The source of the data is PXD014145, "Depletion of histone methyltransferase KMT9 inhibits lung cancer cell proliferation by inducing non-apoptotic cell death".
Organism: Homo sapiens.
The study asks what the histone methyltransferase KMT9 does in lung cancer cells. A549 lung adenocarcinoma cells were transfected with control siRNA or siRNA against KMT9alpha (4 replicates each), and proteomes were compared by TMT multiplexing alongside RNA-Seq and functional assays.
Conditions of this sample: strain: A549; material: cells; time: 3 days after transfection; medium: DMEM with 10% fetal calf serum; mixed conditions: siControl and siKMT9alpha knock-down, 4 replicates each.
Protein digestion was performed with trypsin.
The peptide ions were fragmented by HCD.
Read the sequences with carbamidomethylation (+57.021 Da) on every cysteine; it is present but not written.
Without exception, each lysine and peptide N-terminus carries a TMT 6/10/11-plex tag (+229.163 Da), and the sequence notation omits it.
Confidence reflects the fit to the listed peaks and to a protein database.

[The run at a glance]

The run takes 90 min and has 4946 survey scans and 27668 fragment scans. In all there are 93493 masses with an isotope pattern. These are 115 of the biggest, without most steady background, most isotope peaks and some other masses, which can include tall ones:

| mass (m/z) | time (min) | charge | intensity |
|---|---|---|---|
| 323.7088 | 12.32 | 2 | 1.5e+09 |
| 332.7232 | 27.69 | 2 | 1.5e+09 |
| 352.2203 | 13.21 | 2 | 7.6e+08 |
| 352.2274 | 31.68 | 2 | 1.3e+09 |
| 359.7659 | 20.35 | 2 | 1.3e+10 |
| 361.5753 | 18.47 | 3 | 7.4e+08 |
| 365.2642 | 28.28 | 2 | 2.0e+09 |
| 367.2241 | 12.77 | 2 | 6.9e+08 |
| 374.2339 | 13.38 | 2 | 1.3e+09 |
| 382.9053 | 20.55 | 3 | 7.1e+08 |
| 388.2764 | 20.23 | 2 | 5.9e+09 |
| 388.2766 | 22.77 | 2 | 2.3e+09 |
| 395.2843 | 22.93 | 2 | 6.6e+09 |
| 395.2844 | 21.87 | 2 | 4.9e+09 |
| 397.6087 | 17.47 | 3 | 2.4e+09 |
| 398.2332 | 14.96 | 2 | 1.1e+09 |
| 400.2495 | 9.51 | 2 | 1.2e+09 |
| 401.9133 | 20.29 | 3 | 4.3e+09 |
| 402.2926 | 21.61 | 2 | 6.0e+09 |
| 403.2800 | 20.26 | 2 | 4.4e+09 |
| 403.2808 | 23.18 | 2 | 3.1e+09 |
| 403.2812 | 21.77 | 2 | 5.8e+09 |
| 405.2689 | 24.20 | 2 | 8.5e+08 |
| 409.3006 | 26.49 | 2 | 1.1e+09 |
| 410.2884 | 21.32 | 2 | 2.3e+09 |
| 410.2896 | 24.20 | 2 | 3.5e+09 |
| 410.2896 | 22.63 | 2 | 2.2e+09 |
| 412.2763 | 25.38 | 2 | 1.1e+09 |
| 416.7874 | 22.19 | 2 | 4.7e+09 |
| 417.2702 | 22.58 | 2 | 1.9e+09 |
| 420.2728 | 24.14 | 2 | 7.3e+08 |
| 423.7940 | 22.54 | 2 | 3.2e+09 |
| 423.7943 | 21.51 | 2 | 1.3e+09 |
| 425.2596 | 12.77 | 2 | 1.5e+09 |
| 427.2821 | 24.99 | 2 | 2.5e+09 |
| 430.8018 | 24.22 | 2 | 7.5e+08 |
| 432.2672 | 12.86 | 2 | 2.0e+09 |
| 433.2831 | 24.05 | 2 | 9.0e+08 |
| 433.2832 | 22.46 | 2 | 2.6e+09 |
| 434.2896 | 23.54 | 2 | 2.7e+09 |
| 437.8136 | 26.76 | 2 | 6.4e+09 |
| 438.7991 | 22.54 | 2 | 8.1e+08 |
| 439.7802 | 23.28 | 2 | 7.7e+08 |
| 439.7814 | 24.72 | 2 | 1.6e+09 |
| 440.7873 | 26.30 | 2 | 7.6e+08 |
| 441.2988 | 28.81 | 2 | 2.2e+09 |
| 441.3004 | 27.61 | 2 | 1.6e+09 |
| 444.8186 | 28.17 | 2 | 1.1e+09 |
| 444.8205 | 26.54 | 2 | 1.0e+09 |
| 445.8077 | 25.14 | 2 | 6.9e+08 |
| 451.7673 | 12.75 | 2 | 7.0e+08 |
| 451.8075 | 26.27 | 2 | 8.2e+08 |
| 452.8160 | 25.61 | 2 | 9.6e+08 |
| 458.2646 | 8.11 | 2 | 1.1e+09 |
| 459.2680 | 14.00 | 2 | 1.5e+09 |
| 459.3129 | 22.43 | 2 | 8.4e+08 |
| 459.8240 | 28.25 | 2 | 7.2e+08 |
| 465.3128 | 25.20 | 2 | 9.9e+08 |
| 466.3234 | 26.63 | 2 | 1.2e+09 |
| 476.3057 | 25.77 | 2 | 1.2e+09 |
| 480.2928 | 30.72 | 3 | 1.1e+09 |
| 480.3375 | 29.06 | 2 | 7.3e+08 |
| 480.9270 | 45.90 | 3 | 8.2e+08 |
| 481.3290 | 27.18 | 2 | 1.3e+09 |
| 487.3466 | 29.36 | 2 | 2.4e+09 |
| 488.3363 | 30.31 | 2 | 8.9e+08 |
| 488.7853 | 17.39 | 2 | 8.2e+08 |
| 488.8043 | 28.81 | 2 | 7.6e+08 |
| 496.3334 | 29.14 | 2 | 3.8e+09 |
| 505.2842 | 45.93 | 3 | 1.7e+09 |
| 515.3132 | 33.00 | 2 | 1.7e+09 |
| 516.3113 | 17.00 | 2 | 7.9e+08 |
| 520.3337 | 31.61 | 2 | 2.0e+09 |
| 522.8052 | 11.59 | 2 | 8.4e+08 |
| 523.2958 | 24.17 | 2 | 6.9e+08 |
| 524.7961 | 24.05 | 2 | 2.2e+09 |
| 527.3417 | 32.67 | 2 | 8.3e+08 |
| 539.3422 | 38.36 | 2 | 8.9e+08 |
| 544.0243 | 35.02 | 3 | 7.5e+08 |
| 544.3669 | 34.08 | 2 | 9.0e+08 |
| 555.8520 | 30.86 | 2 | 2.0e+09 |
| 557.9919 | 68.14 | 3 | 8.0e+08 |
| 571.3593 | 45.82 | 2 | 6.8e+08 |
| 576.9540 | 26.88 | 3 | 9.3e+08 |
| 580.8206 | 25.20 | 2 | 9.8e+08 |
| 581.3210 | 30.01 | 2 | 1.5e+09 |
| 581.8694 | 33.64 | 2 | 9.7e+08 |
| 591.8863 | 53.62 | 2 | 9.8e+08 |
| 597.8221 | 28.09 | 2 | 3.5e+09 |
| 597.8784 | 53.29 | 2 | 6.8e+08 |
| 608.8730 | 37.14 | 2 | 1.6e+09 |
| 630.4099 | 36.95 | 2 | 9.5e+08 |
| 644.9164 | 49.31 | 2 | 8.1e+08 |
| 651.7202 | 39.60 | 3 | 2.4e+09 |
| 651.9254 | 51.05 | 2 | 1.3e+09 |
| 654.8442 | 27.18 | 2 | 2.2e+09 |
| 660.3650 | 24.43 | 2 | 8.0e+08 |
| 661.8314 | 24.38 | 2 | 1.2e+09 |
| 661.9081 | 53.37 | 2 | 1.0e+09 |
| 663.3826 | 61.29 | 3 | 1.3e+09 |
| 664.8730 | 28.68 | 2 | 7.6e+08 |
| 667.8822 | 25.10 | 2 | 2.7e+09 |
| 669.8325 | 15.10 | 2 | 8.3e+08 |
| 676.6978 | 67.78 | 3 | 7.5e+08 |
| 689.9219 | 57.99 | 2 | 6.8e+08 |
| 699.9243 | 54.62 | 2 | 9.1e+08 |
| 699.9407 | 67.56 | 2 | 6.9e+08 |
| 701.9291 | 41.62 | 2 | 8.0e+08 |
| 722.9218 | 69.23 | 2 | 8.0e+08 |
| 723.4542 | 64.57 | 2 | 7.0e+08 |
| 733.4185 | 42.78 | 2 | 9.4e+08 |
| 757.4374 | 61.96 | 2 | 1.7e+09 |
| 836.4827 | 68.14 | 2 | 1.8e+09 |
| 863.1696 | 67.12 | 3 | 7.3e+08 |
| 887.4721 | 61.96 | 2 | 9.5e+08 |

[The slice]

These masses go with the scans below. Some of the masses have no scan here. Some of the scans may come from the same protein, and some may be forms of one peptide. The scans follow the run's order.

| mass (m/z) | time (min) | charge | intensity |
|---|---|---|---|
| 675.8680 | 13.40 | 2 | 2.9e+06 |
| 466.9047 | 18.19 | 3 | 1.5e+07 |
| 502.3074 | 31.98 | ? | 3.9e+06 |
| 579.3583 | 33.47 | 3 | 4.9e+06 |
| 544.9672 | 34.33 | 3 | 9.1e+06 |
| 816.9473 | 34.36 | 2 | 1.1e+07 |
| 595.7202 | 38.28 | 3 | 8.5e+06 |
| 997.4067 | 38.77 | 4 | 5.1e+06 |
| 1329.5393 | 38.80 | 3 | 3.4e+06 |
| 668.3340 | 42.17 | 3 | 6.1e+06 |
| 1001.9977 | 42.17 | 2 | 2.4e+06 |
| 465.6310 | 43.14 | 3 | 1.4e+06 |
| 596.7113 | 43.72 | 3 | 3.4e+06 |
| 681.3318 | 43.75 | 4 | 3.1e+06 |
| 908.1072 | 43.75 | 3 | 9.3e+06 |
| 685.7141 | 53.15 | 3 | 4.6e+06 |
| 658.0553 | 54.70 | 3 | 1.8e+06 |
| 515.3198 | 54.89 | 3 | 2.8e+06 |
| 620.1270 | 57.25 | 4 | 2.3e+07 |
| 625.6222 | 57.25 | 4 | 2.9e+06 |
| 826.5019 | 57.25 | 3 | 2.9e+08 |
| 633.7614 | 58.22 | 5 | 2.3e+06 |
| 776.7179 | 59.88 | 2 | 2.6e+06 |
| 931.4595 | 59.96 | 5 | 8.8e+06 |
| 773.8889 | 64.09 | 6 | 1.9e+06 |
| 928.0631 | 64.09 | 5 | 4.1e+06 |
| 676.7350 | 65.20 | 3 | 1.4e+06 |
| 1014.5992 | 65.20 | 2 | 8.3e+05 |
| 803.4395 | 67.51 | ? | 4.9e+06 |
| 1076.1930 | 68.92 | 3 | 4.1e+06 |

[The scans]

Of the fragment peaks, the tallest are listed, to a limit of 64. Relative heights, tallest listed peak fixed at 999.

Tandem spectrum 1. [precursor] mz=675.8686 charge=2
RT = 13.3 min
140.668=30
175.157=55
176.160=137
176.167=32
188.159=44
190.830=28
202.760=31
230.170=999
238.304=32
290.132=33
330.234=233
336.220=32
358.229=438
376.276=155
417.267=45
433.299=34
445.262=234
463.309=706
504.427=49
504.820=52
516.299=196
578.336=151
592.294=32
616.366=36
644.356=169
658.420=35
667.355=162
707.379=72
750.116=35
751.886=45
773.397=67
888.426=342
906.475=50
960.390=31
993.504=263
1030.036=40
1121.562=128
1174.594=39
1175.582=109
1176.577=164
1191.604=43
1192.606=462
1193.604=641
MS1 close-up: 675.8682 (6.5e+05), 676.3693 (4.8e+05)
Shortlist:
1. QSAQEDSK (99%)
Source protein: Zinc finger FYVE domain-containing protein 16 (ZFYVE16, Q7Z3T8)
Fragment assignments: 230.170 [cleaved tag], 463.309 [y2], 358.229 [b1], 888.426 [b6], 993.504 [y7], 445.262 [b2], 330.234 [a1], 516.299 [b3], 644.356 [b4], 667.355 [precursor-NH3²⁺], 376.276 [y1], 578.336 [y3], 707.379 [y4], 773.397 [b5], 906.475 [y6], 417.267 [a2], 616.366 [a4]

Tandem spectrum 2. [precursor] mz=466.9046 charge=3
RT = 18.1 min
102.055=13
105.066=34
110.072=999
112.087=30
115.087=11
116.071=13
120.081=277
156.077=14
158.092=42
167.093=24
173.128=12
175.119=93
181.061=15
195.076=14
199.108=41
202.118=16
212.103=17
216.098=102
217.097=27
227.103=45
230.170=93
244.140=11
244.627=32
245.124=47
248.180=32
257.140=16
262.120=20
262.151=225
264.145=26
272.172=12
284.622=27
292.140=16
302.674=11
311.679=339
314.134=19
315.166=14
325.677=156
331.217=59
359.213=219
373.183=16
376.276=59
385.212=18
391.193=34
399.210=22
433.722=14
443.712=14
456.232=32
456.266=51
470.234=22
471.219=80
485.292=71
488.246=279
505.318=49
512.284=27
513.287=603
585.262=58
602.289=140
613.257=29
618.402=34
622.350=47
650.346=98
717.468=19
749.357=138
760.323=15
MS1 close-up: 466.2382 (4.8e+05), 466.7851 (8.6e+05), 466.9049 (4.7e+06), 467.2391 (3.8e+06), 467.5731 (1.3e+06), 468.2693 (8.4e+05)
Shortlist:
1. EPGHFNPESR (99%)
Source protein: Leucine-rich repeat flightless-interacting protein 1 (LRRFIP1, Q32MZ4)
Fragment assignments: 110.072 [imm(H)], 513.287 [b3], 488.246 [y4], 120.081 [imm(F)], 262.151 [y2], 359.213 [b1], 325.677 [b4²⁺], 602.289 [y5], 749.357 [y6], 650.346 [b4], 175.119 [y1], 230.170 [cleaved tag], 471.219 [y4-NH3], 485.292 [a3], 331.217 [a1], 585.262 [y5-NH3], 456.266 [b2], 622.350 [a4], 245.124 [y2-NH3], 227.103 [int(PE)], 158.092 [y1-NH3], 199.108 [int(PE-CO)], 391.193 [y3], 456.232 [b6²⁺], 244.627 [y4²⁺], 112.087 [imm(R-NH3)], 470.234 [y4-H2O], 399.210 [b5²⁺], 262.120 [int(FN)], 314.134 [int(PES)], 212.103 [int(NP)], 292.140 [int(PGH)], 373.183 [y3-H2O], 443.712 [y7²⁺], 102.055 [imm(E)], 244.140 [y2-H2O]

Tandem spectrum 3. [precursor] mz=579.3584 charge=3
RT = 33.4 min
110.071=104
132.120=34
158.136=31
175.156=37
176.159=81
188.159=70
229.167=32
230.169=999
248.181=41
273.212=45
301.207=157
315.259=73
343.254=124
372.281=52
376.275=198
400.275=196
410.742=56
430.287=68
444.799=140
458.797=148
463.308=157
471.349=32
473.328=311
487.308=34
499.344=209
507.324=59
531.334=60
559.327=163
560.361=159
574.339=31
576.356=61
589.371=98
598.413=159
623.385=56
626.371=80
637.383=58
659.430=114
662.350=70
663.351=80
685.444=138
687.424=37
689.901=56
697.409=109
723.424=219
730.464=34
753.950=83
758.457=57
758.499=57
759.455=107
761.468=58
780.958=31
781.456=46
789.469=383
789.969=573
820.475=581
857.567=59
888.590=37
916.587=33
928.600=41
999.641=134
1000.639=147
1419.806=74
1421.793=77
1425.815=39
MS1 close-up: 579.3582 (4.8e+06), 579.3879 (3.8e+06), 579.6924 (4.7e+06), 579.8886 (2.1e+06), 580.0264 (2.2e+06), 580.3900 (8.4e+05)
Shortlist:
1. LSEKPPYSK (99%)
Source protein: Pleckstrin homology-like domain family B member 2 (PHLDB2, Q86SQ0)
Fragment assignments: 230.169 [cleaved tag], 820.475 [y5], 723.424 [y4], 376.275 [y1], 559.327 [b3], 463.308 [y2], 458.797 [b4²⁺], 343.254 [b1], 697.409 [y8²⁺], 589.371 [y6²⁺], 626.371 [y3], 315.259 [a1], 430.287 [b2], 531.334 [a3], 507.324 [b5²⁺], 637.383 [b7²⁺], 410.742 [y5²⁺], 888.590 [a4], 916.587 [b4], 574.339 [int(SEK)]

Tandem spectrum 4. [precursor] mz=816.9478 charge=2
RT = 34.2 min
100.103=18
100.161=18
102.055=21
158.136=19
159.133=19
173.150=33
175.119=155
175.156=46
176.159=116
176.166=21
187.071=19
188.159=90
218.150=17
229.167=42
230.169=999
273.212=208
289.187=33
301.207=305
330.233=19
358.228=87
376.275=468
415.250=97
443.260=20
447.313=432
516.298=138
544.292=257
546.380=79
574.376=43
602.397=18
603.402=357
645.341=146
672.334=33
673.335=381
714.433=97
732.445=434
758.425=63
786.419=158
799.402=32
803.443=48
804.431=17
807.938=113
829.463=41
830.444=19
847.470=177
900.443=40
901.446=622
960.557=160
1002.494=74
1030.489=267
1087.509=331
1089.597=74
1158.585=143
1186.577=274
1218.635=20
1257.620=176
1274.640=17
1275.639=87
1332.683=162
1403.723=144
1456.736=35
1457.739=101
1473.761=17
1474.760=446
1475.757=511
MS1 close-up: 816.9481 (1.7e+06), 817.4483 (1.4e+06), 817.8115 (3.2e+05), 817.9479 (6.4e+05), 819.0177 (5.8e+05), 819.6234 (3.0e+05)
Shortlist:
1. AGGEELDEGVAK (99%)
Source protein: Leucine-rich repeat flightless-interacting protein 1 (LRRFIP1, Q32MZ4)
Fragment assignments: 230.169 [cleaved tag], 901.446 [b7], 376.275 [y1], 732.445 [y5], 447.313 [y2], 673.335 [b5], 603.402 [y4], 1087.509 [b9], 301.207 [b1], 1186.577 [b10], 1030.489 [b8], 544.292 [b4], 273.212 [a1], 847.470 [y6], 1257.620 [b11], 1332.683 [y11], 960.557 [y7], 786.419 [b6], 645.341 [a5], 1158.585 [a10], 516.298 [a4], 807.938 [precursor-H2O²⁺], 714.433 [y5-H2O], 415.250 [b3], 358.228 [b2], 546.380 [y3], 1089.597 [y8], 1002.494 [a8], 758.425 [a6], 829.463 [y6-H2O], 102.055 [imm(E)], 1218.635 [y9], 830.444 [y6-NH3], 187.071 [int(GE)], 330.233 [a2]

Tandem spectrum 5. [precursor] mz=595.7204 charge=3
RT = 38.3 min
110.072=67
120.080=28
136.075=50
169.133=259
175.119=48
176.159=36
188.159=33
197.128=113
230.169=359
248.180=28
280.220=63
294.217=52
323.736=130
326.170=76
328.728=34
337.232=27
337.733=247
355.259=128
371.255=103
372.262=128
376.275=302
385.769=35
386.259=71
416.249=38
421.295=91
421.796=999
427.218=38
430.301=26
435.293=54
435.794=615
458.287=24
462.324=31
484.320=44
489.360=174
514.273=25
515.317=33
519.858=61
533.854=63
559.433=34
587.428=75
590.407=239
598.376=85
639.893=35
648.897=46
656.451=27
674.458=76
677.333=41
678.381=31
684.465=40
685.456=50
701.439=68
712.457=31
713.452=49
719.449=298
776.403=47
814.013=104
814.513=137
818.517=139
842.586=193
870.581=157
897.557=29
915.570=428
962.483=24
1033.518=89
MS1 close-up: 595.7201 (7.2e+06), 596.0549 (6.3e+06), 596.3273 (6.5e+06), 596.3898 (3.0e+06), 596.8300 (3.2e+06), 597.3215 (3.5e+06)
Shortlist:
1. KSPVPVETLK (99%)
Source protein: Leucine-rich repeat flightless-interacting protein 1 (LRRFIP1, Q32MZ4)
Fragment assignments: 435.794 [b4²⁺], 915.570 [y6], 230.169 [cleaved tag], 376.275 [y1], 719.449 [y4], 169.133 [int(PV-CO)], 337.733 [b2²⁺], 590.407 [y3], 842.586 [a4], 489.360 [y2], 870.581 [b4], 818.517 [y5], 197.128 [int(PV)], 598.376 [b7²⁺], 326.170 [int(PVE)], 674.458 [b2], 587.428 [b1], 386.259 [b3²⁺], 701.439 [y4-H2O], 533.854 [b6²⁺], 294.217 [b1²⁺], 648.897 [b8²⁺], 484.320 [b5²⁺], 427.218 [int(PVET)], 639.893 [b8-H2O²⁺], 559.433 [a1], 328.728 [b2-H2O²⁺], 897.557 [y6-H2O], 656.451 [b2-H2O], 458.287 [y6²⁺]
Probable second peptide in the scan: WVYGPGGAR (2+, m/z 596.33): 175.119 [y1], 514.273 [y6], 515.317 [b2], 677.333 [y7], 678.381 [b3], 776.403 [y8]

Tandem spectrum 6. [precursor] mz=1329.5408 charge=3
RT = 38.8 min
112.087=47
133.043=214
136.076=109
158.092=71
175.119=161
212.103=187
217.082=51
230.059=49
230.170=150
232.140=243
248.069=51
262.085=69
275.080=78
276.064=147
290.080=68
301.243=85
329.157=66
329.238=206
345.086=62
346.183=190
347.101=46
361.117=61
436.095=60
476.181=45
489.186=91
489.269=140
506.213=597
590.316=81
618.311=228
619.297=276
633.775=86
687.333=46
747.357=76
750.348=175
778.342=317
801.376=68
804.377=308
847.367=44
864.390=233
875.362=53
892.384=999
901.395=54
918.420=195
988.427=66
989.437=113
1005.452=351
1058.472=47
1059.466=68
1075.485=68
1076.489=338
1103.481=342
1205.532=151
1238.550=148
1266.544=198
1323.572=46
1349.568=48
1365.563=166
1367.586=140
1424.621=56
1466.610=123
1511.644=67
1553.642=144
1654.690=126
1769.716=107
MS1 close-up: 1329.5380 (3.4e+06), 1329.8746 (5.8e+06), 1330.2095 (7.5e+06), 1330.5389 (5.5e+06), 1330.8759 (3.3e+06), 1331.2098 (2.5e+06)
Shortlist:
1. VCECNPNYTGSACDCSLDTSTCEASNGQICNGR (99%)
Source protein: Integrin beta-1 (ITGB1, P05556)
Fragment assignments: 892.384 [b5], 506.213 [y4], 1005.452 [y9], 1103.481 [b7], 1076.489 [y10], 778.342 [b4], 804.377 [y7], 619.297 [y5], 232.140 [y2], 864.390 [a5], 618.311 [b3], 133.043 [imm(C(cam))], 329.238 [b1], 1266.544 [b8], 918.420 [y8], 346.183 [y3], 212.103 [int(NP)], 750.348 [a4], 1365.563 [y12], 175.119 [y1], 1205.532 [y11], 230.170 [cleaved tag], 1238.550 [a8], 276.064 [int(CD)], 1553.642 [y14], 489.269 [b2], 1367.586 [b9], 1654.690 [y15], 1466.610 [y13], 989.437 [b6], 136.076 [imm(Y)], 1769.716 [y16], 489.186 [y4-NH3], 301.243 [a1], 590.316 [a3], 275.080 [int(CN)], 747.357 [y6], 158.092 [y1-NH3], 262.085 [int(TC)], 290.080 [int(CE)], 1059.466 [y10-NH3], 1075.485 [a7], 1511.644 [b11], 329.157 [y3-NH3], 988.427 [y9-NH3], 361.117 [int(CEA)], 436.095 [int(CDC)], 1424.621 [b10], 901.395 [y8-NH3], 875.362 [b5-NH3], 248.069 [int(CS)], 217.082 [int(DT)], 230.059 [int(CS-H2O)], 112.087 [imm(R-NH3)], 1058.472 [y10-H2O], 347.101 [int(ACD)], 476.181 [int(DCSL)]

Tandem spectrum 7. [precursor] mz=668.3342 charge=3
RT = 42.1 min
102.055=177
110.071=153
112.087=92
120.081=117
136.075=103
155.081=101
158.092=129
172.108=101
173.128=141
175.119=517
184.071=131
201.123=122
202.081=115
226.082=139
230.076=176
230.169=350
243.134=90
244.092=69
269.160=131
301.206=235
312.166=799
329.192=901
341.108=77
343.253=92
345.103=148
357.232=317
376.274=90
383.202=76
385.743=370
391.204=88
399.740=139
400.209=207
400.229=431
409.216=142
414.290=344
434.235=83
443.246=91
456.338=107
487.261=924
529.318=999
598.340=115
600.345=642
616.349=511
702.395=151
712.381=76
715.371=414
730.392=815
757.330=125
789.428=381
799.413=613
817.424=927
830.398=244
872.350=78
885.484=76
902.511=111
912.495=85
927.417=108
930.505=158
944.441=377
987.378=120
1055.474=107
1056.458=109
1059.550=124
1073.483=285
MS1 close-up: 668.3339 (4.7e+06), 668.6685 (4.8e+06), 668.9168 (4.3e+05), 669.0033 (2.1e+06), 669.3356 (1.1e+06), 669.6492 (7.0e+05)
Shortlist:
1. ALDSNSLENDDLSAPGR (99%)
Source protein: Leucine-rich repeat flightless-interacting protein 1 (LRRFIP1, Q32MZ4)
Fragment assignments: 529.318 [b3], 817.424 [b6], 487.261 [y5], 329.192 [y3], 730.392 [b5], 312.166 [y3-NH3], 600.345 [y6], 799.413 [b6-H2O], 175.119 [y1], 616.349 [b4], 400.229 [y4], 715.371 [y7], 789.428 [a6], 944.441 [y9], 230.169 [cleaved tag], 414.290 [b2], 1073.483 [y10], 830.398 [y8], 301.206 [b1], 102.055 [imm(E)], 230.076 [int(ND)], 930.505 [b7], 702.395 [a5], 345.103 [int(NDD)], 173.128 [int(SL-CO)], 226.082 [int(EN-H2O)], 184.071 [int(SN-H2O)], 158.092 [y1-NH3], 1059.550 [b8], 201.123 [int(SL)], 598.340 [b4-H2O], 202.081 [int(SN)], 902.511 [a7], 1056.458 [y10-NH3], 927.417 [y9-NH3], 1055.474 [y10-H2O], 155.081 [int(PG)], 112.087 [imm(R-NH3)], 243.134 [int(LE)], 912.495 [b7-H2O], 383.202 [y4-NH3], 712.381 [b5-H2O], 244.092 [int(EN)]

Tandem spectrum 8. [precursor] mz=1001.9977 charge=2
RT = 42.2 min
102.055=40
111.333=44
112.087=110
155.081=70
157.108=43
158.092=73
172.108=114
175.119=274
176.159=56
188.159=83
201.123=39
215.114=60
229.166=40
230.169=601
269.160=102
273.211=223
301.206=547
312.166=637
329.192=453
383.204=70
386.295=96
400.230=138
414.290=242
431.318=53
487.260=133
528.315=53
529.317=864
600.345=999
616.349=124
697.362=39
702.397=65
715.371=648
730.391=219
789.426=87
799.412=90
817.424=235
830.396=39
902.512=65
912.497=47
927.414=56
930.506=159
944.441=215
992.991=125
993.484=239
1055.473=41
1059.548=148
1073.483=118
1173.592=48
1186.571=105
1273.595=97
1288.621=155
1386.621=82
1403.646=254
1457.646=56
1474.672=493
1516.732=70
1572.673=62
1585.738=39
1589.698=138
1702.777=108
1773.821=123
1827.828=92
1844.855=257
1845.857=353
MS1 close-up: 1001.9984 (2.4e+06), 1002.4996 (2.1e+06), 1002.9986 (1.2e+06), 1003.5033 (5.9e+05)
Same neutral mass as scan 7, in a different charge state and at about the same time. The peaks in common include scan 7's y3, y4, y5, y6, y7, y8, y9 and y10.
Shortlist:
1. ALDSNSLENDDLSAPGR (99%)
Source protein: Leucine-rich repeat flightless-interacting protein 1 (LRRFIP1, Q32MZ4)
Fragment assignments: 600.345 [y6], 529.317 [b3], 715.371 [y7], 312.166 [y3-NH3], 230.169 [cleaved tag], 301.206 [b1], 1474.672 [y14], 329.192 [y3], 175.119 [y1], 1403.646 [b11], 414.290 [b2], 993.484 [precursor-NH3²⁺], 817.424 [b6], 273.211 [a1], 730.391 [b5], 944.441 [y9], 930.506 [b7], 1288.621 [b10], 1059.548 [b8], 400.230 [y4], 1589.698 [y15], 487.260 [y5], 992.991 [precursor-H2O²⁺], 616.349 [b4], 1073.483 [y10], 112.087 [imm(R-NH3)], 1702.777 [y16], 1186.571 [y11], 1273.595 [y12], 386.295 [a2], 799.412 [b6-H2O], 789.426 [a6], 1386.621 [b11-NH3], 158.092 [y1-NH3], 383.204 [y4-NH3], 155.081 [int(PG)], 1516.732 [b12], 702.397 [a5], 902.512 [a7], 1572.673 [y15-NH3], 215.114 [y2-NH3], 927.414 [y9-NH3], 1457.646 [y14-NH3], 1173.592 [b9], 912.497 [b7-H2O], 157.108 [y1-H2O], 1055.473 [y10-H2O], 102.055 [imm(E)], 1585.738 [b13-H2O], 697.362 [y7-H2O], 201.123 [int(SL)], 830.396 [y8]

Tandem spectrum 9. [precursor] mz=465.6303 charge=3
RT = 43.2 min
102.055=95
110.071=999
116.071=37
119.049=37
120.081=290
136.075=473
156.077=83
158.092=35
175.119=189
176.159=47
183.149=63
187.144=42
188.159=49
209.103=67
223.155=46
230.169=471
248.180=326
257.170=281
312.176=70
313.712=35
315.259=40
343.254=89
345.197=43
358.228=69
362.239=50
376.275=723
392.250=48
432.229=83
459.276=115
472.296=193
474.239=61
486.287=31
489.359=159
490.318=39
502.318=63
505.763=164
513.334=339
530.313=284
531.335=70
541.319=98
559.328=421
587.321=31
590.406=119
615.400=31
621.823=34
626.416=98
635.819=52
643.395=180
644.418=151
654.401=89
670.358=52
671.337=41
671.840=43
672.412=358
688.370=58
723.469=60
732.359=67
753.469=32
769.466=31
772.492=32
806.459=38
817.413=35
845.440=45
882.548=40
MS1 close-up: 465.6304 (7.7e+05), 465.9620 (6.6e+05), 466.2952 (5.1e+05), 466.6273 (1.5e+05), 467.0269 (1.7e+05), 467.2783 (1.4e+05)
Shortlist:
1. LESLPLHK (99%)
Source protein: Lysine-specific demethylase 2A (KDM2A, Q9Y2K7)
Fragment assignments: 110.071 [imm(H)], 376.275 [y1], 230.169 [cleaved tag], 559.328 [b3], 672.412 [b4], 513.334 [y2], 257.170 [y2²⁺], 472.296 [b2], 644.418 [a4], 541.319 [b3-H2O], 626.416 [y3], 102.055 [imm(E)], 343.254 [b1], 654.401 [b4-H2O], 531.335 [a3], 723.469 [y4], 362.239 [y4²⁺], 882.548 [b6], 315.259 [a1], 313.712 [y3²⁺], 769.466 [b5]

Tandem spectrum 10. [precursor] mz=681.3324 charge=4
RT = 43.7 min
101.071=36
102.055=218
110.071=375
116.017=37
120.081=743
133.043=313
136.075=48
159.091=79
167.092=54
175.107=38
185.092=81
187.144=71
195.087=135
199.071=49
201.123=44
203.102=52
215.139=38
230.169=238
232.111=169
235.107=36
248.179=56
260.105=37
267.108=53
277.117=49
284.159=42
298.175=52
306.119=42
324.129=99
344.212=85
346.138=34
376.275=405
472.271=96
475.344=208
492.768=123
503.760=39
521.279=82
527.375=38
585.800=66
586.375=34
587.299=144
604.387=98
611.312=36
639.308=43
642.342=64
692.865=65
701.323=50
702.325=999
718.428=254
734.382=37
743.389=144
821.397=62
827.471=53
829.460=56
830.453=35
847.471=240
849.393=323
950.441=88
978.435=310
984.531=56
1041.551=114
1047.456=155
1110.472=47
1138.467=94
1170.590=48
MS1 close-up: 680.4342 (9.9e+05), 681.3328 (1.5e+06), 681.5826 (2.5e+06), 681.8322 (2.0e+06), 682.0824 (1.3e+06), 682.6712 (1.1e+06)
Shortlist:
1. NQDDFECVTTLEGHENEVK (99%)
Source protein: Probable cytosolic iron-sulfur protein assembly protein CIAO1 (CIAO1, O76071)
Fragment assignments: 702.325 [b4], 120.081 [imm(F)], 376.275 [y1], 110.071 [imm(H)], 849.393 [b5], 133.043 [imm(C(cam))], 978.435 [b6], 718.428 [y4], 847.471 [y5], 230.169 [cleaved tag], 102.055 [imm(E)], 475.344 [y2], 232.111 [int(CV-CO)], 743.389 [y11²⁺], 587.299 [b3], 195.087 [int(GH)], 492.768 [y6²⁺], 1041.551 [y7], 324.129 [int(EGH)], 604.387 [y3], 472.271 [b2], 1138.467 [b7], 950.441 [a6], 344.212 [b1], 521.279 [y7²⁺], 185.092 [int(TT-H2O)], 187.144 [int(TL-CO)], 585.800 [y8²⁺], 692.865 [y10²⁺], 642.342 [y9²⁺], 821.397 [a5], 829.460 [y5-H2O], 984.531 [y6], 167.092 [int(GH-CO)], 267.108 [int(HE)], 203.102 [int(TT)], 277.117 [int(FE)], 1170.590 [y8], 1110.472 [a7], 201.123 [int(VT)], 306.119 [int(EGH-H2O)], 215.139 [int(TL)], 175.107 [int(TT-CO)], 260.105 [int(CV)], 734.382 [y11-H2O²⁺], 101.071 [imm(Q)], 586.375 [y3-H2O]

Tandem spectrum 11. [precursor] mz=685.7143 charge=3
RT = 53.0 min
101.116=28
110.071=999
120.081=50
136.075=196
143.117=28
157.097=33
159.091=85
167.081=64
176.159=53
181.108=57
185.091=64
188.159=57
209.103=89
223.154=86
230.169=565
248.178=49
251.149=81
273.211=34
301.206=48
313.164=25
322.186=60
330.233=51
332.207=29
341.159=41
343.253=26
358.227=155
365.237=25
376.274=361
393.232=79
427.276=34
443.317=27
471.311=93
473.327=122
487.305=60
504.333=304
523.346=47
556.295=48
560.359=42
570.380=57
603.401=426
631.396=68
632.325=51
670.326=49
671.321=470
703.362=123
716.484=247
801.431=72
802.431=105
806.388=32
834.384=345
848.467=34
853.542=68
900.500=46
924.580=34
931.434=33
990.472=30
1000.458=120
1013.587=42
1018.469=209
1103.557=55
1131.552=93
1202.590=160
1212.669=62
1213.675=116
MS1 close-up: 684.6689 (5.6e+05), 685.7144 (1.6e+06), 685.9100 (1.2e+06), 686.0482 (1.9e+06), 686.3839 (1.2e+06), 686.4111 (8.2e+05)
Shortlist:
1. YYDYPSIAHLVQK (99%)
Source protein: Integrin beta-1 (ITGB1, P05556)
Fragment assignments: 110.071 [imm(H)], 230.169 [cleaved tag], 671.321 [b3], 603.401 [y3], 376.274 [y1], 834.384 [b4], 504.333 [y2], 716.484 [y4], 1018.469 [b6], 136.075 [imm(Y)], 1202.590 [b8], 1000.458 [b6-H2O], 1131.552 [b7], 209.103 [int(AH)], 223.154 [int(HL-CO)], 251.149 [int(HL)], 393.232 [b1], 853.542 [y5], 167.081 [int(PS-H2O)], 185.091 [int(PS)], 487.305 [y2-NH3], 322.186 [int(IAH)], 181.108 [int(AH-CO)], 1103.557 [a7], 670.326 [b9²⁺], 556.295 [b2], 924.580 [y6], 427.276 [y5²⁺], 157.097 [int(PS-CO)], 931.434 [b5], 806.388 [a4], 990.472 [a6], 365.237 [a1]

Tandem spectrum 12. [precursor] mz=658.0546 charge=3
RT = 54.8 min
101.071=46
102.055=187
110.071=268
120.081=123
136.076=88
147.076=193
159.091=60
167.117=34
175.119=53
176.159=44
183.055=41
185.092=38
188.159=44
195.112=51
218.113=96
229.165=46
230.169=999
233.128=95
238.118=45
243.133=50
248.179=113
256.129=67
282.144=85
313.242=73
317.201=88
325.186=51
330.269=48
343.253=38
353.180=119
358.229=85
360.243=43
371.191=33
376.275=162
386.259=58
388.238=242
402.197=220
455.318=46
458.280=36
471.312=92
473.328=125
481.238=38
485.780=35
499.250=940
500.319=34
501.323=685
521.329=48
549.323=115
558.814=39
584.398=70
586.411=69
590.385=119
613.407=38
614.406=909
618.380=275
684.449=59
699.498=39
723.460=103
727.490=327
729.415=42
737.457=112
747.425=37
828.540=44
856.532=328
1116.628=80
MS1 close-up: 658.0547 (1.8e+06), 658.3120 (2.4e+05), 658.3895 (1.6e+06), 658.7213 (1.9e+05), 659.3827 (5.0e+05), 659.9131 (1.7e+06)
Shortlist:
1. SALLLEPYKPPSAQ (99%)
Source protein: ATPase GET3 (GET3, O43681)
Fragment assignments: 230.169 [cleaved tag], 499.250 [y5], 614.406 [b4], 501.323 [b3], 856.532 [b6], 727.490 [b5], 618.380 [int(PYK)], 388.238 [b2], 402.197 [y4], 147.076 [y1], 102.055 [imm(E)], 473.328 [a3], 353.180 [int(PPSA)], 737.457 [b9²⁺], 218.113 [y2], 317.201 [b1], 136.076 [imm(Y)], 282.144 [int(PPS)], 1116.628 [y8], 586.411 [a4], 256.129 [int(PSA)], 195.112 [int(PP)], 243.133 [int(LE)], 521.329 [int(YK)], 455.318 [int(KP)], 101.071 [imm(Q)], 238.118 [int(PSA-H2O)], 828.540 [a6], 360.243 [a2], 558.814 [y8²⁺], 699.498 [a5], 481.238 [y5-H2O], 185.092 [int(PS)], 747.425 [int(EPYK)], 167.117 [int(PP-CO)]

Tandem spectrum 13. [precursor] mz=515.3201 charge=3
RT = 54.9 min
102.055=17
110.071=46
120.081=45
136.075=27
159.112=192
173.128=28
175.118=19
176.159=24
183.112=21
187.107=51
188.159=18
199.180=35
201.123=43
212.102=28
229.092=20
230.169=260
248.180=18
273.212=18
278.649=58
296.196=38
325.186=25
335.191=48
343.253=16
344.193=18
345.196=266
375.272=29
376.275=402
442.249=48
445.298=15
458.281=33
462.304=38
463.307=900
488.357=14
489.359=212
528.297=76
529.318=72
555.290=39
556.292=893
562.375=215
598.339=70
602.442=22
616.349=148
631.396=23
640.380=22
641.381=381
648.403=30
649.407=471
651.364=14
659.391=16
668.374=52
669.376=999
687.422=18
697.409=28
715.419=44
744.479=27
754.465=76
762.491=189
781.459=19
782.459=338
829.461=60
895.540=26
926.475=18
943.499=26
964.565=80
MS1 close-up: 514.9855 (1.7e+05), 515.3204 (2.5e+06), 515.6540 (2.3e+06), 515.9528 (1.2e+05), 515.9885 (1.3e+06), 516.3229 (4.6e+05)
Shortlist:
1. DPNLLLSVSK (99%)
Source protein: Polycomb protein EED (EED, O75530)
Fragment assignments: 669.376 [b4], 463.307 [y2], 556.292 [b3], 649.407 [y4], 376.275 [y1], 641.381 [a4], 782.459 [b5], 345.196 [b1], 230.169 [cleaved tag], 562.375 [y3], 159.112 [int(SV-CO)], 762.491 [y5], 964.565 [b7-H2O], 528.297 [a3], 754.465 [a5], 187.107 [int(SV)], 442.249 [b2], 201.123 [int(LS)], 212.102 [int(PN)], 173.128 [int(LS-CO)], 744.479 [y5-H2O], 895.540 [b6], 325.186 [int(PNL)], 631.396 [y4-H2O], 183.112 [int(LS-H2O)], 445.298 [y2-H2O], 651.364 [b4-H2O]
Probable second peptide in the scan: DLASVNNLLK (3+, m/z 515.65): 458.281 [b2], 489.359 [y2], 529.318 [b3], 602.442 [y3], 616.349 [b4], 715.419 [b5], 829.461 [b6], 943.499 [b7]

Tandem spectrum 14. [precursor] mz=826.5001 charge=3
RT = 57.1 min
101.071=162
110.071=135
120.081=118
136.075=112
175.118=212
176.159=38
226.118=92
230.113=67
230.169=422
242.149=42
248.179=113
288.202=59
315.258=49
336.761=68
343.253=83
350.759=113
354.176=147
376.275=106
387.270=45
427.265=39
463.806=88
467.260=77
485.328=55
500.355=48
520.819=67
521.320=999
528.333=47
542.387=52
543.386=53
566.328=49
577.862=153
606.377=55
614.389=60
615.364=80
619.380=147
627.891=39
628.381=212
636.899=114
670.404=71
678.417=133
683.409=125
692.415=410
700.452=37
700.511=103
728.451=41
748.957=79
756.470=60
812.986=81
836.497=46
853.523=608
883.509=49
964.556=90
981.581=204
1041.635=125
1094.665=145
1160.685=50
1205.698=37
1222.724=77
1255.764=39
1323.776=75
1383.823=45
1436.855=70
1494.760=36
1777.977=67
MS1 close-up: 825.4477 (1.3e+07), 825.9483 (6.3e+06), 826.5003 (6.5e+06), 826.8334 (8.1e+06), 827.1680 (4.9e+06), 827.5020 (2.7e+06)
Shortlist:
1. LKPEDITQIQPQQLVLR (99%)
Source protein: Integrin beta-1 (ITGB1, P05556)
Fragment assignments: 521.320 [b5²⁺], 853.523 [y7], 230.169 [cleaved tag], 692.415 [b8²⁺], 175.118 [y1], 628.381 [b7²⁺], 981.581 [y8], 101.071 [imm(Q)], 577.862 [b6²⁺], 354.176 [int(QPQ)], 619.380 [b7-H2O²⁺], 1094.665 [y9], 683.409 [b8-H2O²⁺], 1041.635 [b5], 350.759 [b2²⁺], 700.511 [b2], 226.118 [int(QP)], 964.556 [y8-NH3], 463.806 [b4²⁺], 343.253 [b1], 812.986 [b10²⁺], 748.957 [b9²⁺], 1222.724 [y10], 467.260 [int(QIQP)], 1323.776 [y11], 1436.855 [y12], 230.113 [int(TQ)], 1777.977 [y15], 756.470 [y6], 288.202 [y2], 315.258 [a1], 566.328 [int(PQQLV)], 500.355 [y4], 836.497 [y7-NH3], 1383.823 [b8], 387.270 [y3], 242.149 [int(QI)], 427.265 [y7²⁺], 1255.764 [b7], 1205.698 [y10-NH3]

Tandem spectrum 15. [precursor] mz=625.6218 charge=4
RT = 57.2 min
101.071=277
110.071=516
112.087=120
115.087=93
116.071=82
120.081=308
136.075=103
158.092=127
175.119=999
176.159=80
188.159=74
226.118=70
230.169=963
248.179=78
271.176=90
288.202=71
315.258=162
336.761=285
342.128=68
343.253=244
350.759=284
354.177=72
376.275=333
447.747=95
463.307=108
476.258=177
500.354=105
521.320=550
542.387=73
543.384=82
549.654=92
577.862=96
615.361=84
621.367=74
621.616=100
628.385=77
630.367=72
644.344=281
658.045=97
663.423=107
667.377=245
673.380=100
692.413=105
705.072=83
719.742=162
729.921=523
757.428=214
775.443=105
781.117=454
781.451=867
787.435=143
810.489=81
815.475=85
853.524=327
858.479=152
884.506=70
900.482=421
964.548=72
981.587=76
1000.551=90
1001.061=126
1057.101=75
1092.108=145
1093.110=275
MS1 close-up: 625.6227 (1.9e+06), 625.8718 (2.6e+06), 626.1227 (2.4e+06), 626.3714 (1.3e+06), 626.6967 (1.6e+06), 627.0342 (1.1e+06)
Shortlist: no peptide assigned

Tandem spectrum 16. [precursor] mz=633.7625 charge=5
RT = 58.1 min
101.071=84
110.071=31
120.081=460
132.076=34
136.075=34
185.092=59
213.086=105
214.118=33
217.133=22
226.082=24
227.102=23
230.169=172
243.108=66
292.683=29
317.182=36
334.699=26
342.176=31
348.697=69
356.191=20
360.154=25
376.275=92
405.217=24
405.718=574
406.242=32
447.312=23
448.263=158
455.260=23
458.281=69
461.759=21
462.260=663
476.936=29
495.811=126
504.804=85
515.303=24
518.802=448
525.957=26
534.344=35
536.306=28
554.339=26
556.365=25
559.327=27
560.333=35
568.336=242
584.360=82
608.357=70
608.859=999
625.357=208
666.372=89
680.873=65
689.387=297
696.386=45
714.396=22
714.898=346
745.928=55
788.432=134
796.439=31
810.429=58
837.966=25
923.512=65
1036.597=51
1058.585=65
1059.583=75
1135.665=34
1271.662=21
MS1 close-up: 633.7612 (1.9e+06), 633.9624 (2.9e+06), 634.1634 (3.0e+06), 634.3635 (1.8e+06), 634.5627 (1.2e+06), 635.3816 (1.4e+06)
Shortlist:
1. IDTHNIIVNQLVFPDPEKPCK (99%)
Source protein: ATPase GET3 (GET3, O43681)
Fragment assignments: 608.859 [y6²⁺], 462.260 [b6²⁺], 405.718 [b5²⁺], 120.081 [imm(F)], 518.802 [b7²⁺], 714.898 [y8²⁺], 689.387 [b10²⁺], 568.336 [b8²⁺], 625.357 [b9²⁺], 230.169 [cleaved tag], 788.432 [y9²⁺], 495.811 [y4²⁺], 213.086 [int(PD)], 376.275 [y1], 666.372 [y7²⁺], 101.071 [imm(Q)], 584.360 [int(PEK)], 458.281 [b2], 348.697 [b4²⁺], 243.108 [int(NQ)], 923.512 [b6], 680.873 [b10-NH3²⁺], 185.092 [int(PD-CO)], 810.429 [b5], 745.928 [b11²⁺], 1036.597 [b7], 696.386 [b4], 317.182 [y3²⁺], 560.333 [y5²⁺], 1135.665 [b8], 214.118 [int(VN)], 406.242 [y6³⁺], 796.439 [int(PDPEK)], 110.071 [imm(H)], 342.176 [int(VNQ)], 476.936 [y8³⁺], 536.306 [y2], 559.327 [b3], 525.957 [y9³⁺], 360.154 [int(FPD)], 837.966 [y10²⁺], 455.260 [int(IVNQ)], 227.102 [int(PE)], 356.191 [int(NQL)]

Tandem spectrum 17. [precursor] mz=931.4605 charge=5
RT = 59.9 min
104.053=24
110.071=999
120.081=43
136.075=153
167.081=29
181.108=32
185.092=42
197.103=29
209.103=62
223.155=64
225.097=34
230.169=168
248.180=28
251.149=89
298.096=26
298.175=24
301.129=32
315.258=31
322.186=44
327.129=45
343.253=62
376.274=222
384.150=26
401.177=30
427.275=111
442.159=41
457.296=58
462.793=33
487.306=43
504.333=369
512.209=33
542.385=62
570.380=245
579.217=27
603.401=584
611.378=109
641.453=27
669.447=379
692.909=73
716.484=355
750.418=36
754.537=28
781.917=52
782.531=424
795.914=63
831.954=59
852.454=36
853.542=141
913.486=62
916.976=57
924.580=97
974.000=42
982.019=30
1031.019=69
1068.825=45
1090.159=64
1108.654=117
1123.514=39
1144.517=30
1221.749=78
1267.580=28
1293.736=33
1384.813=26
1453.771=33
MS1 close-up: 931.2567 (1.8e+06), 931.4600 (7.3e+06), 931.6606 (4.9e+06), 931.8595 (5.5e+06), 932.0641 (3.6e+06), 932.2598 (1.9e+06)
Shortlist:
1. LGGIVLPNDGQCHLENNMYTM(+15.99)SHYYDYPSIAHLVQK at M+1 (55%)
2. LGGIVLPNDGQCHLENNM(+15.99)YTMSHYYDYPSIAHLVQK at M+1 (40%)
Source protein: Integrin beta-1 (ITGB1, P05556)
Fragment assignments, assuming the first: 110.071 [imm(H)], 603.401 [y3], 782.531 [b6], 669.447 [b5], 504.333 [y2], 716.484 [y4], 570.380 [b4], 376.274 [y1], 230.169 [cleaved tag], 136.075 [imm(Y)], 853.542 [y5], 1108.654 [b9], 427.275 [y5²⁺], 611.378 [y9²⁺], 924.580 [y6], 251.149 [int(HL)], 1221.749 [y9], 692.909 [y10²⁺], 1031.019 [b17²⁺], 223.155 [int(HL-CO)], 1090.159 [b26³⁺], 795.914 [b13²⁺], 542.385 [a4], 343.253 [b1], 913.486 [y13²⁺], 209.103 [int(AH)], 831.954 [y12²⁺], 457.296 [b3], 916.976 [b15²⁺], 327.129 [int(PND)], 322.186 [int(IAH)], 487.306 [y2-NH3], 185.092 [int(PS)], 974.000 [b16²⁺], 442.159 [int(YYD)], 750.418 [y11²⁺], 852.454 [b14²⁺], 225.097 [int(SH)], 1453.771 [b12], 462.793 [y6²⁺], 512.209 [int(PNDGQ)], 1293.736 [b11], 181.108 [int(AH-CO)], 301.129 [int(HY)], 315.258 [a1], 1144.517 [b27³⁺], 982.019 [y14²⁺], 167.081 [int(PS-H2O)], 197.103 [int(SH-CO)], 754.537 [a6], 579.217 [int(HYYD)], 641.453 [a5], 1384.813 [y10], 384.150 [int(PNDG)], 298.096 [int(CH)], 298.175 [int(PSI)], 104.053 [imm(M)]

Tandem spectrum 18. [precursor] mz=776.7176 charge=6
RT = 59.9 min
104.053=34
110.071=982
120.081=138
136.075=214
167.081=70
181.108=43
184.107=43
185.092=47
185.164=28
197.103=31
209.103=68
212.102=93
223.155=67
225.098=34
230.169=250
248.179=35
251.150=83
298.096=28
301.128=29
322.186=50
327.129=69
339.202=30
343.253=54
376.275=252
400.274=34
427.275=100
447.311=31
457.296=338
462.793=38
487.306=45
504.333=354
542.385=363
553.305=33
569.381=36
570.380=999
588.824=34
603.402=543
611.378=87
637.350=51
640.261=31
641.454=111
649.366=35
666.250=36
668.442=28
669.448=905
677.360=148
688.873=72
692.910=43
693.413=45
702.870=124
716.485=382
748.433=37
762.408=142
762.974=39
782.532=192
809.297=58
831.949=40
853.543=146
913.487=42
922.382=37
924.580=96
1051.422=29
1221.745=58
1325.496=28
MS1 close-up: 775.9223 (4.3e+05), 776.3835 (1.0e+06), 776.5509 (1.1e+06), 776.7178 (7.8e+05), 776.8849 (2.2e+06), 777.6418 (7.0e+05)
Shortlist:
1. LGGIVLPN(+0.98)DGQCHLENNM(+15.99)YTMSHYYDYPSIAHLVQK at M+2 (25%)
2. LGGIVLPNDGQCHLEN(+0.98)NM(+15.99)YTMSHYYDYPSIAHLVQK at M+2 (25%)
3. LGGIVLPNDGQCHLENN(+0.98)M(+15.99)YTMSHYYDYPSIAHLVQK at M+2 (20%)
4. LGGIVLPNDGQCHLENNM(+15.99)YTMSHYYDYPSIAHLVQK at M+3 (10%)
Source protein: Integrin beta-1 (ITGB1, P05556), if the peptide is right
Fragment assignments, assuming the first: 570.380 [b4], 110.071 [imm(H)], 669.448 [b5], 603.402 [y3], 716.485 [y4], 542.385 [a4], 504.333 [y2], 457.296 [b3], 376.275 [y1], 230.169 [cleaved tag], 136.075 [imm(Y)], 782.532 [b6], 853.543 [y5], 641.454 [a5], 427.275 [y5²⁺], 924.580 [y6], 611.378 [y9²⁺], 251.150 [int(HL)], 167.081 [int(PS-H2O)], 209.103 [int(AH)], 223.155 [int(HL-CO)], 1221.745 [y9], 343.253 [b1], 322.186 [int(IAH)], 185.092 [int(PS)], 693.413 [y10²⁺ isotope], 487.306 [y2-NH3], 181.108 [int(AH-CO)], 692.910 [y10²⁺], 913.487 [y13²⁺], 831.949 [y12²⁺], 462.793 [y6²⁺], 104.053 [imm(M)], 225.098 [int(SH)], 400.274 [b2], 197.103 [int(SH-CO)], 301.128 [int(HY)], 298.096 [int(CH)]

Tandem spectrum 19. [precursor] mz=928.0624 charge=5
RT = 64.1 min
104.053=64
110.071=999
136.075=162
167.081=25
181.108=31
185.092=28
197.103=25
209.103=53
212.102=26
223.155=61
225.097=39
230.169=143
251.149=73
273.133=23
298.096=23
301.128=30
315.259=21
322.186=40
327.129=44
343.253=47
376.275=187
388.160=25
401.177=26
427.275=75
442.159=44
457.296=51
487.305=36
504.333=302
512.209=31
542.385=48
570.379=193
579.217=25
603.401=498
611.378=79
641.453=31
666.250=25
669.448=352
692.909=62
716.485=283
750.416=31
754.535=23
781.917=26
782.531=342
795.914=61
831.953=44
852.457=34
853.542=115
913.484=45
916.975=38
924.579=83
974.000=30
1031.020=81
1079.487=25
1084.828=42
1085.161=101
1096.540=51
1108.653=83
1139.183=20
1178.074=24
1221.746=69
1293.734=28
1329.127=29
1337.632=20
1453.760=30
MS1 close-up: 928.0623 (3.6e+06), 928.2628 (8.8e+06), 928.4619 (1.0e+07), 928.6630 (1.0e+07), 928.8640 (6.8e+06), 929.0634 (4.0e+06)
Compared with scan 11, this peptide measures about 2581.15 Da heavier. Recurring here: that scan's y1, y2, y3, y4, y5, y5²⁺ and y6.
Shortlist:
1. LGGIVLPNDGQCHLENNMYTMSHYYDYPSIAHLVQK (99%)
Source protein: Integrin beta-1 (ITGB1, P05556)
Fragment assignments: 110.071 [imm(H)], 603.401 [y3], 669.448 [b5], 782.531 [b6], 504.333 [y2], 716.485 [y4], 570.379 [b4], 376.275 [y1], 136.075 [imm(Y)], 230.169 [cleaved tag], 853.542 [y5], 1085.161 [b26³⁺ isotope], 924.579 [y6], 1108.653 [b9], 1031.020 [b17²⁺], 611.378 [y9²⁺], 427.275 [y5²⁺], 251.149 [int(HL)], 1221.746 [y9], 104.053 [imm(M)], 692.909 [y10²⁺], 795.914 [b13²⁺], 223.155 [int(HL-CO)], 209.103 [int(AH)], 457.296 [b3], 1096.540 [b18²⁺], 542.385 [a4], 343.253 [b1], 913.484 [y13²⁺], 327.129 [int(PND)], 831.953 [y12²⁺], 442.159 [int(YYD)], 1084.828 [b26³⁺], 322.186 [int(IAH)], 225.097 [int(SH)], 916.975 [b15²⁺], 487.305 [y2-NH3], 852.457 [b14²⁺], 512.209 [int(PNDGQ)], 750.416 [y11²⁺], 641.453 [a5], 181.108 [int(AH-CO)], 301.128 [int(HY)], 974.000 [b16²⁺], 1453.760 [b12], 1329.127 [b22-NH3²⁺], 1293.734 [b11], 185.092 [int(PS)], 212.102 [int(PN)], 197.103 [int(SH-CO)], 388.160 [int(SHY)], 167.081 [int(PS-H2O)], 579.217 [int(HYYD)], 1178.074 [b19²⁺], 298.096 [int(CH)], 754.535 [a6], 273.133 [int(HY-CO)], 315.259 [a1], 1337.632 [b22²⁺], 1139.183 [b27³⁺]

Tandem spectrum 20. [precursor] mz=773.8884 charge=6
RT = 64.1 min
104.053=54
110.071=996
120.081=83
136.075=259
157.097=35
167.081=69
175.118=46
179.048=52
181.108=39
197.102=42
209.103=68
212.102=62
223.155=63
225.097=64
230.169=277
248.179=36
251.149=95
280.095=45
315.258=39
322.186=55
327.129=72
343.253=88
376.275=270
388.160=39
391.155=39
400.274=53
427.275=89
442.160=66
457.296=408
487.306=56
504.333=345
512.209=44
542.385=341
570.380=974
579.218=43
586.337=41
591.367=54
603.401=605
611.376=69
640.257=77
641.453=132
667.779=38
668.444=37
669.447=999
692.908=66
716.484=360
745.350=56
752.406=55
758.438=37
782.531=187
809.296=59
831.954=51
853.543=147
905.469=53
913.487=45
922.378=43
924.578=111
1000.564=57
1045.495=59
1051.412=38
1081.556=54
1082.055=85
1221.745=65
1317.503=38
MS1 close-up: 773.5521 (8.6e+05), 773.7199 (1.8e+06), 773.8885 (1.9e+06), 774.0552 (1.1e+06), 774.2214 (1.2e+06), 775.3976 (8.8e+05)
Shortlist:
1. LGGIVLPNDGQCHLENNMYTMSHYYDYPSIAHLVQK at M+2 (80%)
Source protein: Integrin beta-1 (ITGB1, P05556), if the peptide is right
Fragment assignments: 669.447 [b5], 110.071 [imm(H)], 570.380 [b4], 603.401 [y3], 457.296 [b3], 716.484 [y4], 504.333 [y2], 542.385 [a4], 230.169 [cleaved tag], 376.275 [y1], 136.075 [imm(Y)], 782.531 [b6], 853.543 [y5], 641.453 [a5], 924.578 [y6], 251.149 [int(HL)], 427.275 [y5²⁺], 343.253 [b1], 1082.055 [y16-H2O²⁺], 327.129 [int(PND)], 611.376 [y9²⁺], 209.103 [int(AH)], 442.160 [int(YYD)], 692.908 [y10²⁺], 1221.745 [y9], 225.097 [int(SH)], 223.155 [int(HL-CO)], 212.102 [int(PN)], 487.306 [y2-NH3], 322.186 [int(IAH)], 104.053 [imm(M)], 400.274 [b2], 831.954 [y12²⁺], 913.487 [y13²⁺], 512.209 [int(PNDGQ)], 579.218 [int(HYYD)], 197.102 [int(SH-CO)], 388.160 [int(SHY)], 315.258 [a1], 181.108 [int(AH-CO)]

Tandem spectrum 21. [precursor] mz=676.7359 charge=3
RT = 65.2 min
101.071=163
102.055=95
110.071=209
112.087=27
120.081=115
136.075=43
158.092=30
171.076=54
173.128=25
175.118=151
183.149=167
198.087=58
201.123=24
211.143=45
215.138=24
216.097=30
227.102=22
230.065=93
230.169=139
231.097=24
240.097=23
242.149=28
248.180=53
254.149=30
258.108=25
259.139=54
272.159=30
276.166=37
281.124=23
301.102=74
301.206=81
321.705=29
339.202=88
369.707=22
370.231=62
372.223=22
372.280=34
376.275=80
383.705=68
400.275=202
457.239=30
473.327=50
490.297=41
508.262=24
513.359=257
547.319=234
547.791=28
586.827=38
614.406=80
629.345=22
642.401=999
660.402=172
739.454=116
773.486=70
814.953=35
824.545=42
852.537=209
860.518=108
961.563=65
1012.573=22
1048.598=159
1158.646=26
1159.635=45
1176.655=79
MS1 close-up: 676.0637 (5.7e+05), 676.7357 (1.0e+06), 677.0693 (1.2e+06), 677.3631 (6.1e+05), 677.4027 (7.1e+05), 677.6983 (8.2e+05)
Shortlist:
1. AVLEPIQSTSLIGTLTR (99%)
Source protein: Protein phosphatase 1 regulatory subunit 21 (PPP1R21, Q6ZMI0)
Fragment assignments: 642.401 [b4], 513.359 [b3], 547.319 [y5], 852.537 [b6], 400.275 [b2], 660.402 [y6], 183.149 [int(PI-CO)], 101.071 [imm(Q)], 1048.598 [y10], 175.118 [y1], 230.169 [cleaved tag], 739.454 [b5], 860.518 [y8], 102.055 [imm(E)], 339.202 [int(PIQ)], 301.206 [b1], 614.406 [a4], 1176.655 [y11], 773.486 [y7], 961.563 [y9], 198.087 [int(QS-H2O)], 259.139 [y2-NH3], 1159.635 [y11-NH3], 211.143 [int(PI)], 824.545 [a6], 490.297 [y4], 276.166 [y2], 372.280 [a2], 272.159 [int(IGT)], 158.092 [y1-NH3], 216.097 [int(QS)], 254.149 [int(IGT-H2O)], 242.149 [int(IQ)], 112.087 [imm(R-NH3)], 1158.646 [y11-H2O], 173.128 [int(SL-CO)], 201.123 [int(SL)], 215.138 [int(TL)], 372.223 [y3-NH3], 227.102 [int(EP)]

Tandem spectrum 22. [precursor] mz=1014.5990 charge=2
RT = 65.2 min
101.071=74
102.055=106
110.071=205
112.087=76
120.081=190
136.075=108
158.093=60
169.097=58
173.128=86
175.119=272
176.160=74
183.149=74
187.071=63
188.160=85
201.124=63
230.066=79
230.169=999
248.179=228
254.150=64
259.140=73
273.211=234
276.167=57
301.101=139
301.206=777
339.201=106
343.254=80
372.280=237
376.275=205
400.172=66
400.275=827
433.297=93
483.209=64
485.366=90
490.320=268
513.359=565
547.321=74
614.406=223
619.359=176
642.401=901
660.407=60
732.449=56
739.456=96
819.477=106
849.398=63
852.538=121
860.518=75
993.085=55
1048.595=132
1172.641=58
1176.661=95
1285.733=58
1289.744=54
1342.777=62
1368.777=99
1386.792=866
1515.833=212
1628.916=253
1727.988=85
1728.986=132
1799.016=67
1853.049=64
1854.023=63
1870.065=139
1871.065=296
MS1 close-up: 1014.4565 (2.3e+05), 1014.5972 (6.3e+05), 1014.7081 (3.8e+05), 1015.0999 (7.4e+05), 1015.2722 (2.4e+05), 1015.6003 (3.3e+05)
Same neutral mass as scan 21, at another charge and at about the same time. Recurring here: scan 21's b6, y1, y2, y5, y6, y8, y10 and y11.
Shortlist:
1. AVLEPIQSTSLIGTLTR (99%)
Source protein: Protein phosphatase 1 regulatory subunit 21 (PPP1R21, Q6ZMI0)
Fragment assignments: 230.169 [cleaved tag], 642.401 [b4], 1386.792 [y13], 400.275 [b2], 301.206 [b1], 513.359 [b3], 175.119 [y1], 1628.916 [y15], 372.280 [a2], 273.211 [a1], 614.406 [a4], 1515.833 [y14], 1048.595 [y10], 1728.986 [y16 isotope], 852.538 [b6], 339.201 [int(PIQ)], 102.055 [imm(E)], 1368.777 [b11], 739.456 [b5], 1176.661 [y11], 485.366 [a3], 173.128 [int(SL-CO)], 1727.988 [y16], 112.087 [imm(R-NH3)], 860.518 [y8], 101.071 [imm(Q)], 547.321 [y5], 259.140 [y2-NH3], 201.124 [int(SL)], 660.407 [y6], 158.093 [y1-NH3], 276.167 [y2], 1289.744 [y12]

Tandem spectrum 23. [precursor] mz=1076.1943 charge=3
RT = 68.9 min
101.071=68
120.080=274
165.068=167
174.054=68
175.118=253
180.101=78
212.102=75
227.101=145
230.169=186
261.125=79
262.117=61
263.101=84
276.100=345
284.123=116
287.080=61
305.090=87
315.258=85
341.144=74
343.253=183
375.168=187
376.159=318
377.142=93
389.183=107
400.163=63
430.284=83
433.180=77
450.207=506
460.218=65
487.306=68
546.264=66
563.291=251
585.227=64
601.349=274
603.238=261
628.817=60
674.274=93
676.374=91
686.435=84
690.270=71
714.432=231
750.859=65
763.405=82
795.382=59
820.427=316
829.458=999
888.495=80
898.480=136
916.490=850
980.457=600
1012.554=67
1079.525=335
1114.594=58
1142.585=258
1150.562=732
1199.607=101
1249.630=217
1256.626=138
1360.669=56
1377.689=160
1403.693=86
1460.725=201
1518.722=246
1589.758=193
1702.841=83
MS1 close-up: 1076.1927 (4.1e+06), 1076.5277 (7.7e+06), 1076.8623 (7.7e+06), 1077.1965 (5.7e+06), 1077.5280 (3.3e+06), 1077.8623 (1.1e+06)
Shortlist:
1. ISGNLDSPEGGFDAIM(+15.99)QVAVCGSLIGW(+31.99)R (90%)
Source protein: Integrin beta-1 (ITGB1, P05556)
Fragment assignments: 829.458 [b6], 916.490 [b7], 1150.562 [y10], 980.457 [y8], 450.207 [y3], 276.100 [int(M(+15.99)Q)], 1079.525 [y9], 376.159 [y2-NH3], 820.427 [y7], 120.080 [imm(F)], 601.349 [b4], 603.238 [int(PEGGFD)], 1142.585 [b9], 175.118 [y1], 563.291 [y4], 1518.722 [b13], 714.432 [b5], 1249.630 [y11], 1460.725 [y13-CH4SO], 1589.758 [b14], 375.168 [int(M(+15.99)QV)], 230.169 [cleaved tag], 343.253 [b1], 1377.689 [y12], 227.101 [int(PE)], 1256.626 [b11], 898.480 [b7-H2O], 284.123 [int(PEG)], 389.183 [int(IM(+15.99)Q)], 1199.607 [b10], 377.142 [int(GGFD)], 676.374 [y5], 305.090 [int(CGS)], 1403.693 [b12], 315.258 [a1], 263.101 [int(FD)], 686.435 [a5], 1702.841 [b15], 430.284 [b2], 763.405 [y6], 888.495 [a7], 261.125 [int(IM(+15.99))], 433.180 [y3-NH3], 341.144 [int(PEGG)], 487.306 [b3], 101.071 [imm(Q)], 546.264 [y4-NH3], 460.218 [int(AIM(+15.99)Q)], 262.117 [int(GGF)], 287.080 [int(CGS-H2O)], 1114.594 [a9], 1360.669 [y12-NH3]

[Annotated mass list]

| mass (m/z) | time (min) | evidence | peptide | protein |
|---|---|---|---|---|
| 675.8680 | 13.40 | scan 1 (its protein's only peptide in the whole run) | QSAQEDSK | ZFYVE16 (rests on one peptide) |
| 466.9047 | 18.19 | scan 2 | EPGHFNPESR | LRRFIP1 |
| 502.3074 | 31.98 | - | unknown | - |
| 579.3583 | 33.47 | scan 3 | LSEKPPYSK | PHLDB2 |
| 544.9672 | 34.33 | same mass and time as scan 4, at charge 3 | AGGEELDEGVAK | LRRFIP1 |
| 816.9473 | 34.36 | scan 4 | AGGEELDEGVAK | LRRFIP1 |
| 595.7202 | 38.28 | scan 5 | KSPVPVETLK | LRRFIP1 |
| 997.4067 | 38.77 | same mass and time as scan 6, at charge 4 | VCECNPNYTGSACDCSLDTSTCEASNGQICNGR | ITGB1 |
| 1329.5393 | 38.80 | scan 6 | VCECNPNYTGSACDCSLDTSTCEASNGQICNGR | ITGB1 |
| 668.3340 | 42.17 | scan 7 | ALDSNSLENDDLSAPGR | LRRFIP1 |
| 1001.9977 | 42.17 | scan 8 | ALDSNSLENDDLSAPGR | LRRFIP1 |
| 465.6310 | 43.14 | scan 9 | LESLPLHK | KDM2A |
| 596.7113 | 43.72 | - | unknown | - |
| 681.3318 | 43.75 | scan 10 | NQDDFECVTTLEGHENEVK | CIAO1 |
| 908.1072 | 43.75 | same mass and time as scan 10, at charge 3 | NQDDFECVTTLEGHENEVK | CIAO1 |
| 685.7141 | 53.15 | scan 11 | YYDYPSIAHLVQK | ITGB1 |
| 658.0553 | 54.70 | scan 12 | SALLLEPYKPPSAQ | GET3 |
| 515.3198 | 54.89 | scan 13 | DPNLLLSVSK | EED |
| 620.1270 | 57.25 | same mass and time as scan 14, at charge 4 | LKPEDITQIQPQQLVLR | ITGB1 |
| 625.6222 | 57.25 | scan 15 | unknown | - |
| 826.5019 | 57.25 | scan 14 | LKPEDITQIQPQQLVLR | ITGB1 |
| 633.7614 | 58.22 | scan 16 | IDTHNIIVNQLVFPDPEKPCK | GET3 |
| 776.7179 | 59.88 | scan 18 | LGGIVLPN(+0.98)DGQCHLENNM(+15.99)YTMSHYYDYPSIAHLVQK at M+2 (only a guess) | ITGB1, if the peptide is right |
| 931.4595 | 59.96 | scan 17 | LGGIVLPNDGQCHLENNMYTM(+15.99)SHYYDYPSIAHLVQK at M+1 (site uncertain) | ITGB1 |
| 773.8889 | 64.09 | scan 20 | LGGIVLPNDGQCHLENNMYTMSHYYDYPSIAHLVQK at M+2 (uncertain) | ITGB1, if the peptide is right |
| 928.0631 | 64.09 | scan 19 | LGGIVLPNDGQCHLENNMYTMSHYYDYPSIAHLVQK | ITGB1 |
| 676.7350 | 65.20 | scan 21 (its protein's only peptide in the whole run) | AVLEPIQSTSLIGTLTR | PPP1R21 (rests on one peptide) |
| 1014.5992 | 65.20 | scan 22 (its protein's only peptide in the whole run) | AVLEPIQSTSLIGTLTR | PPP1R21 (rests on one peptide) |
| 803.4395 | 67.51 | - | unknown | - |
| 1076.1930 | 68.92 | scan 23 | ISGNLDSPEGGFDAIM(+15.99)QVAVCGSLIGW(+31.99)R | ITGB1 |

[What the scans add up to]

- Scans 2, 4, 5, 7 and 8: 4 peptides of Leucine-rich repeat flightless-interacting protein 1 (LRRFIP1, Q32MZ4). These scans cover residues 580-589, 691-702 and 763-789 of its 808 residues.
- Scans 6, 11, 14, 17, 19 and 23: 5 peptides of Integrin beta-1 (ITGB1, P05556). These scans cover residues 106-122, 241-268, 290-325 and 578-610 of its 798 residues. Scans 18 and 20 may belong here too.
- Scans 12 and 16: 2 peptides of ATPase GET3 (GET3, O43681). These scans cover residues 270-290 and 335-348 of its 348 residues.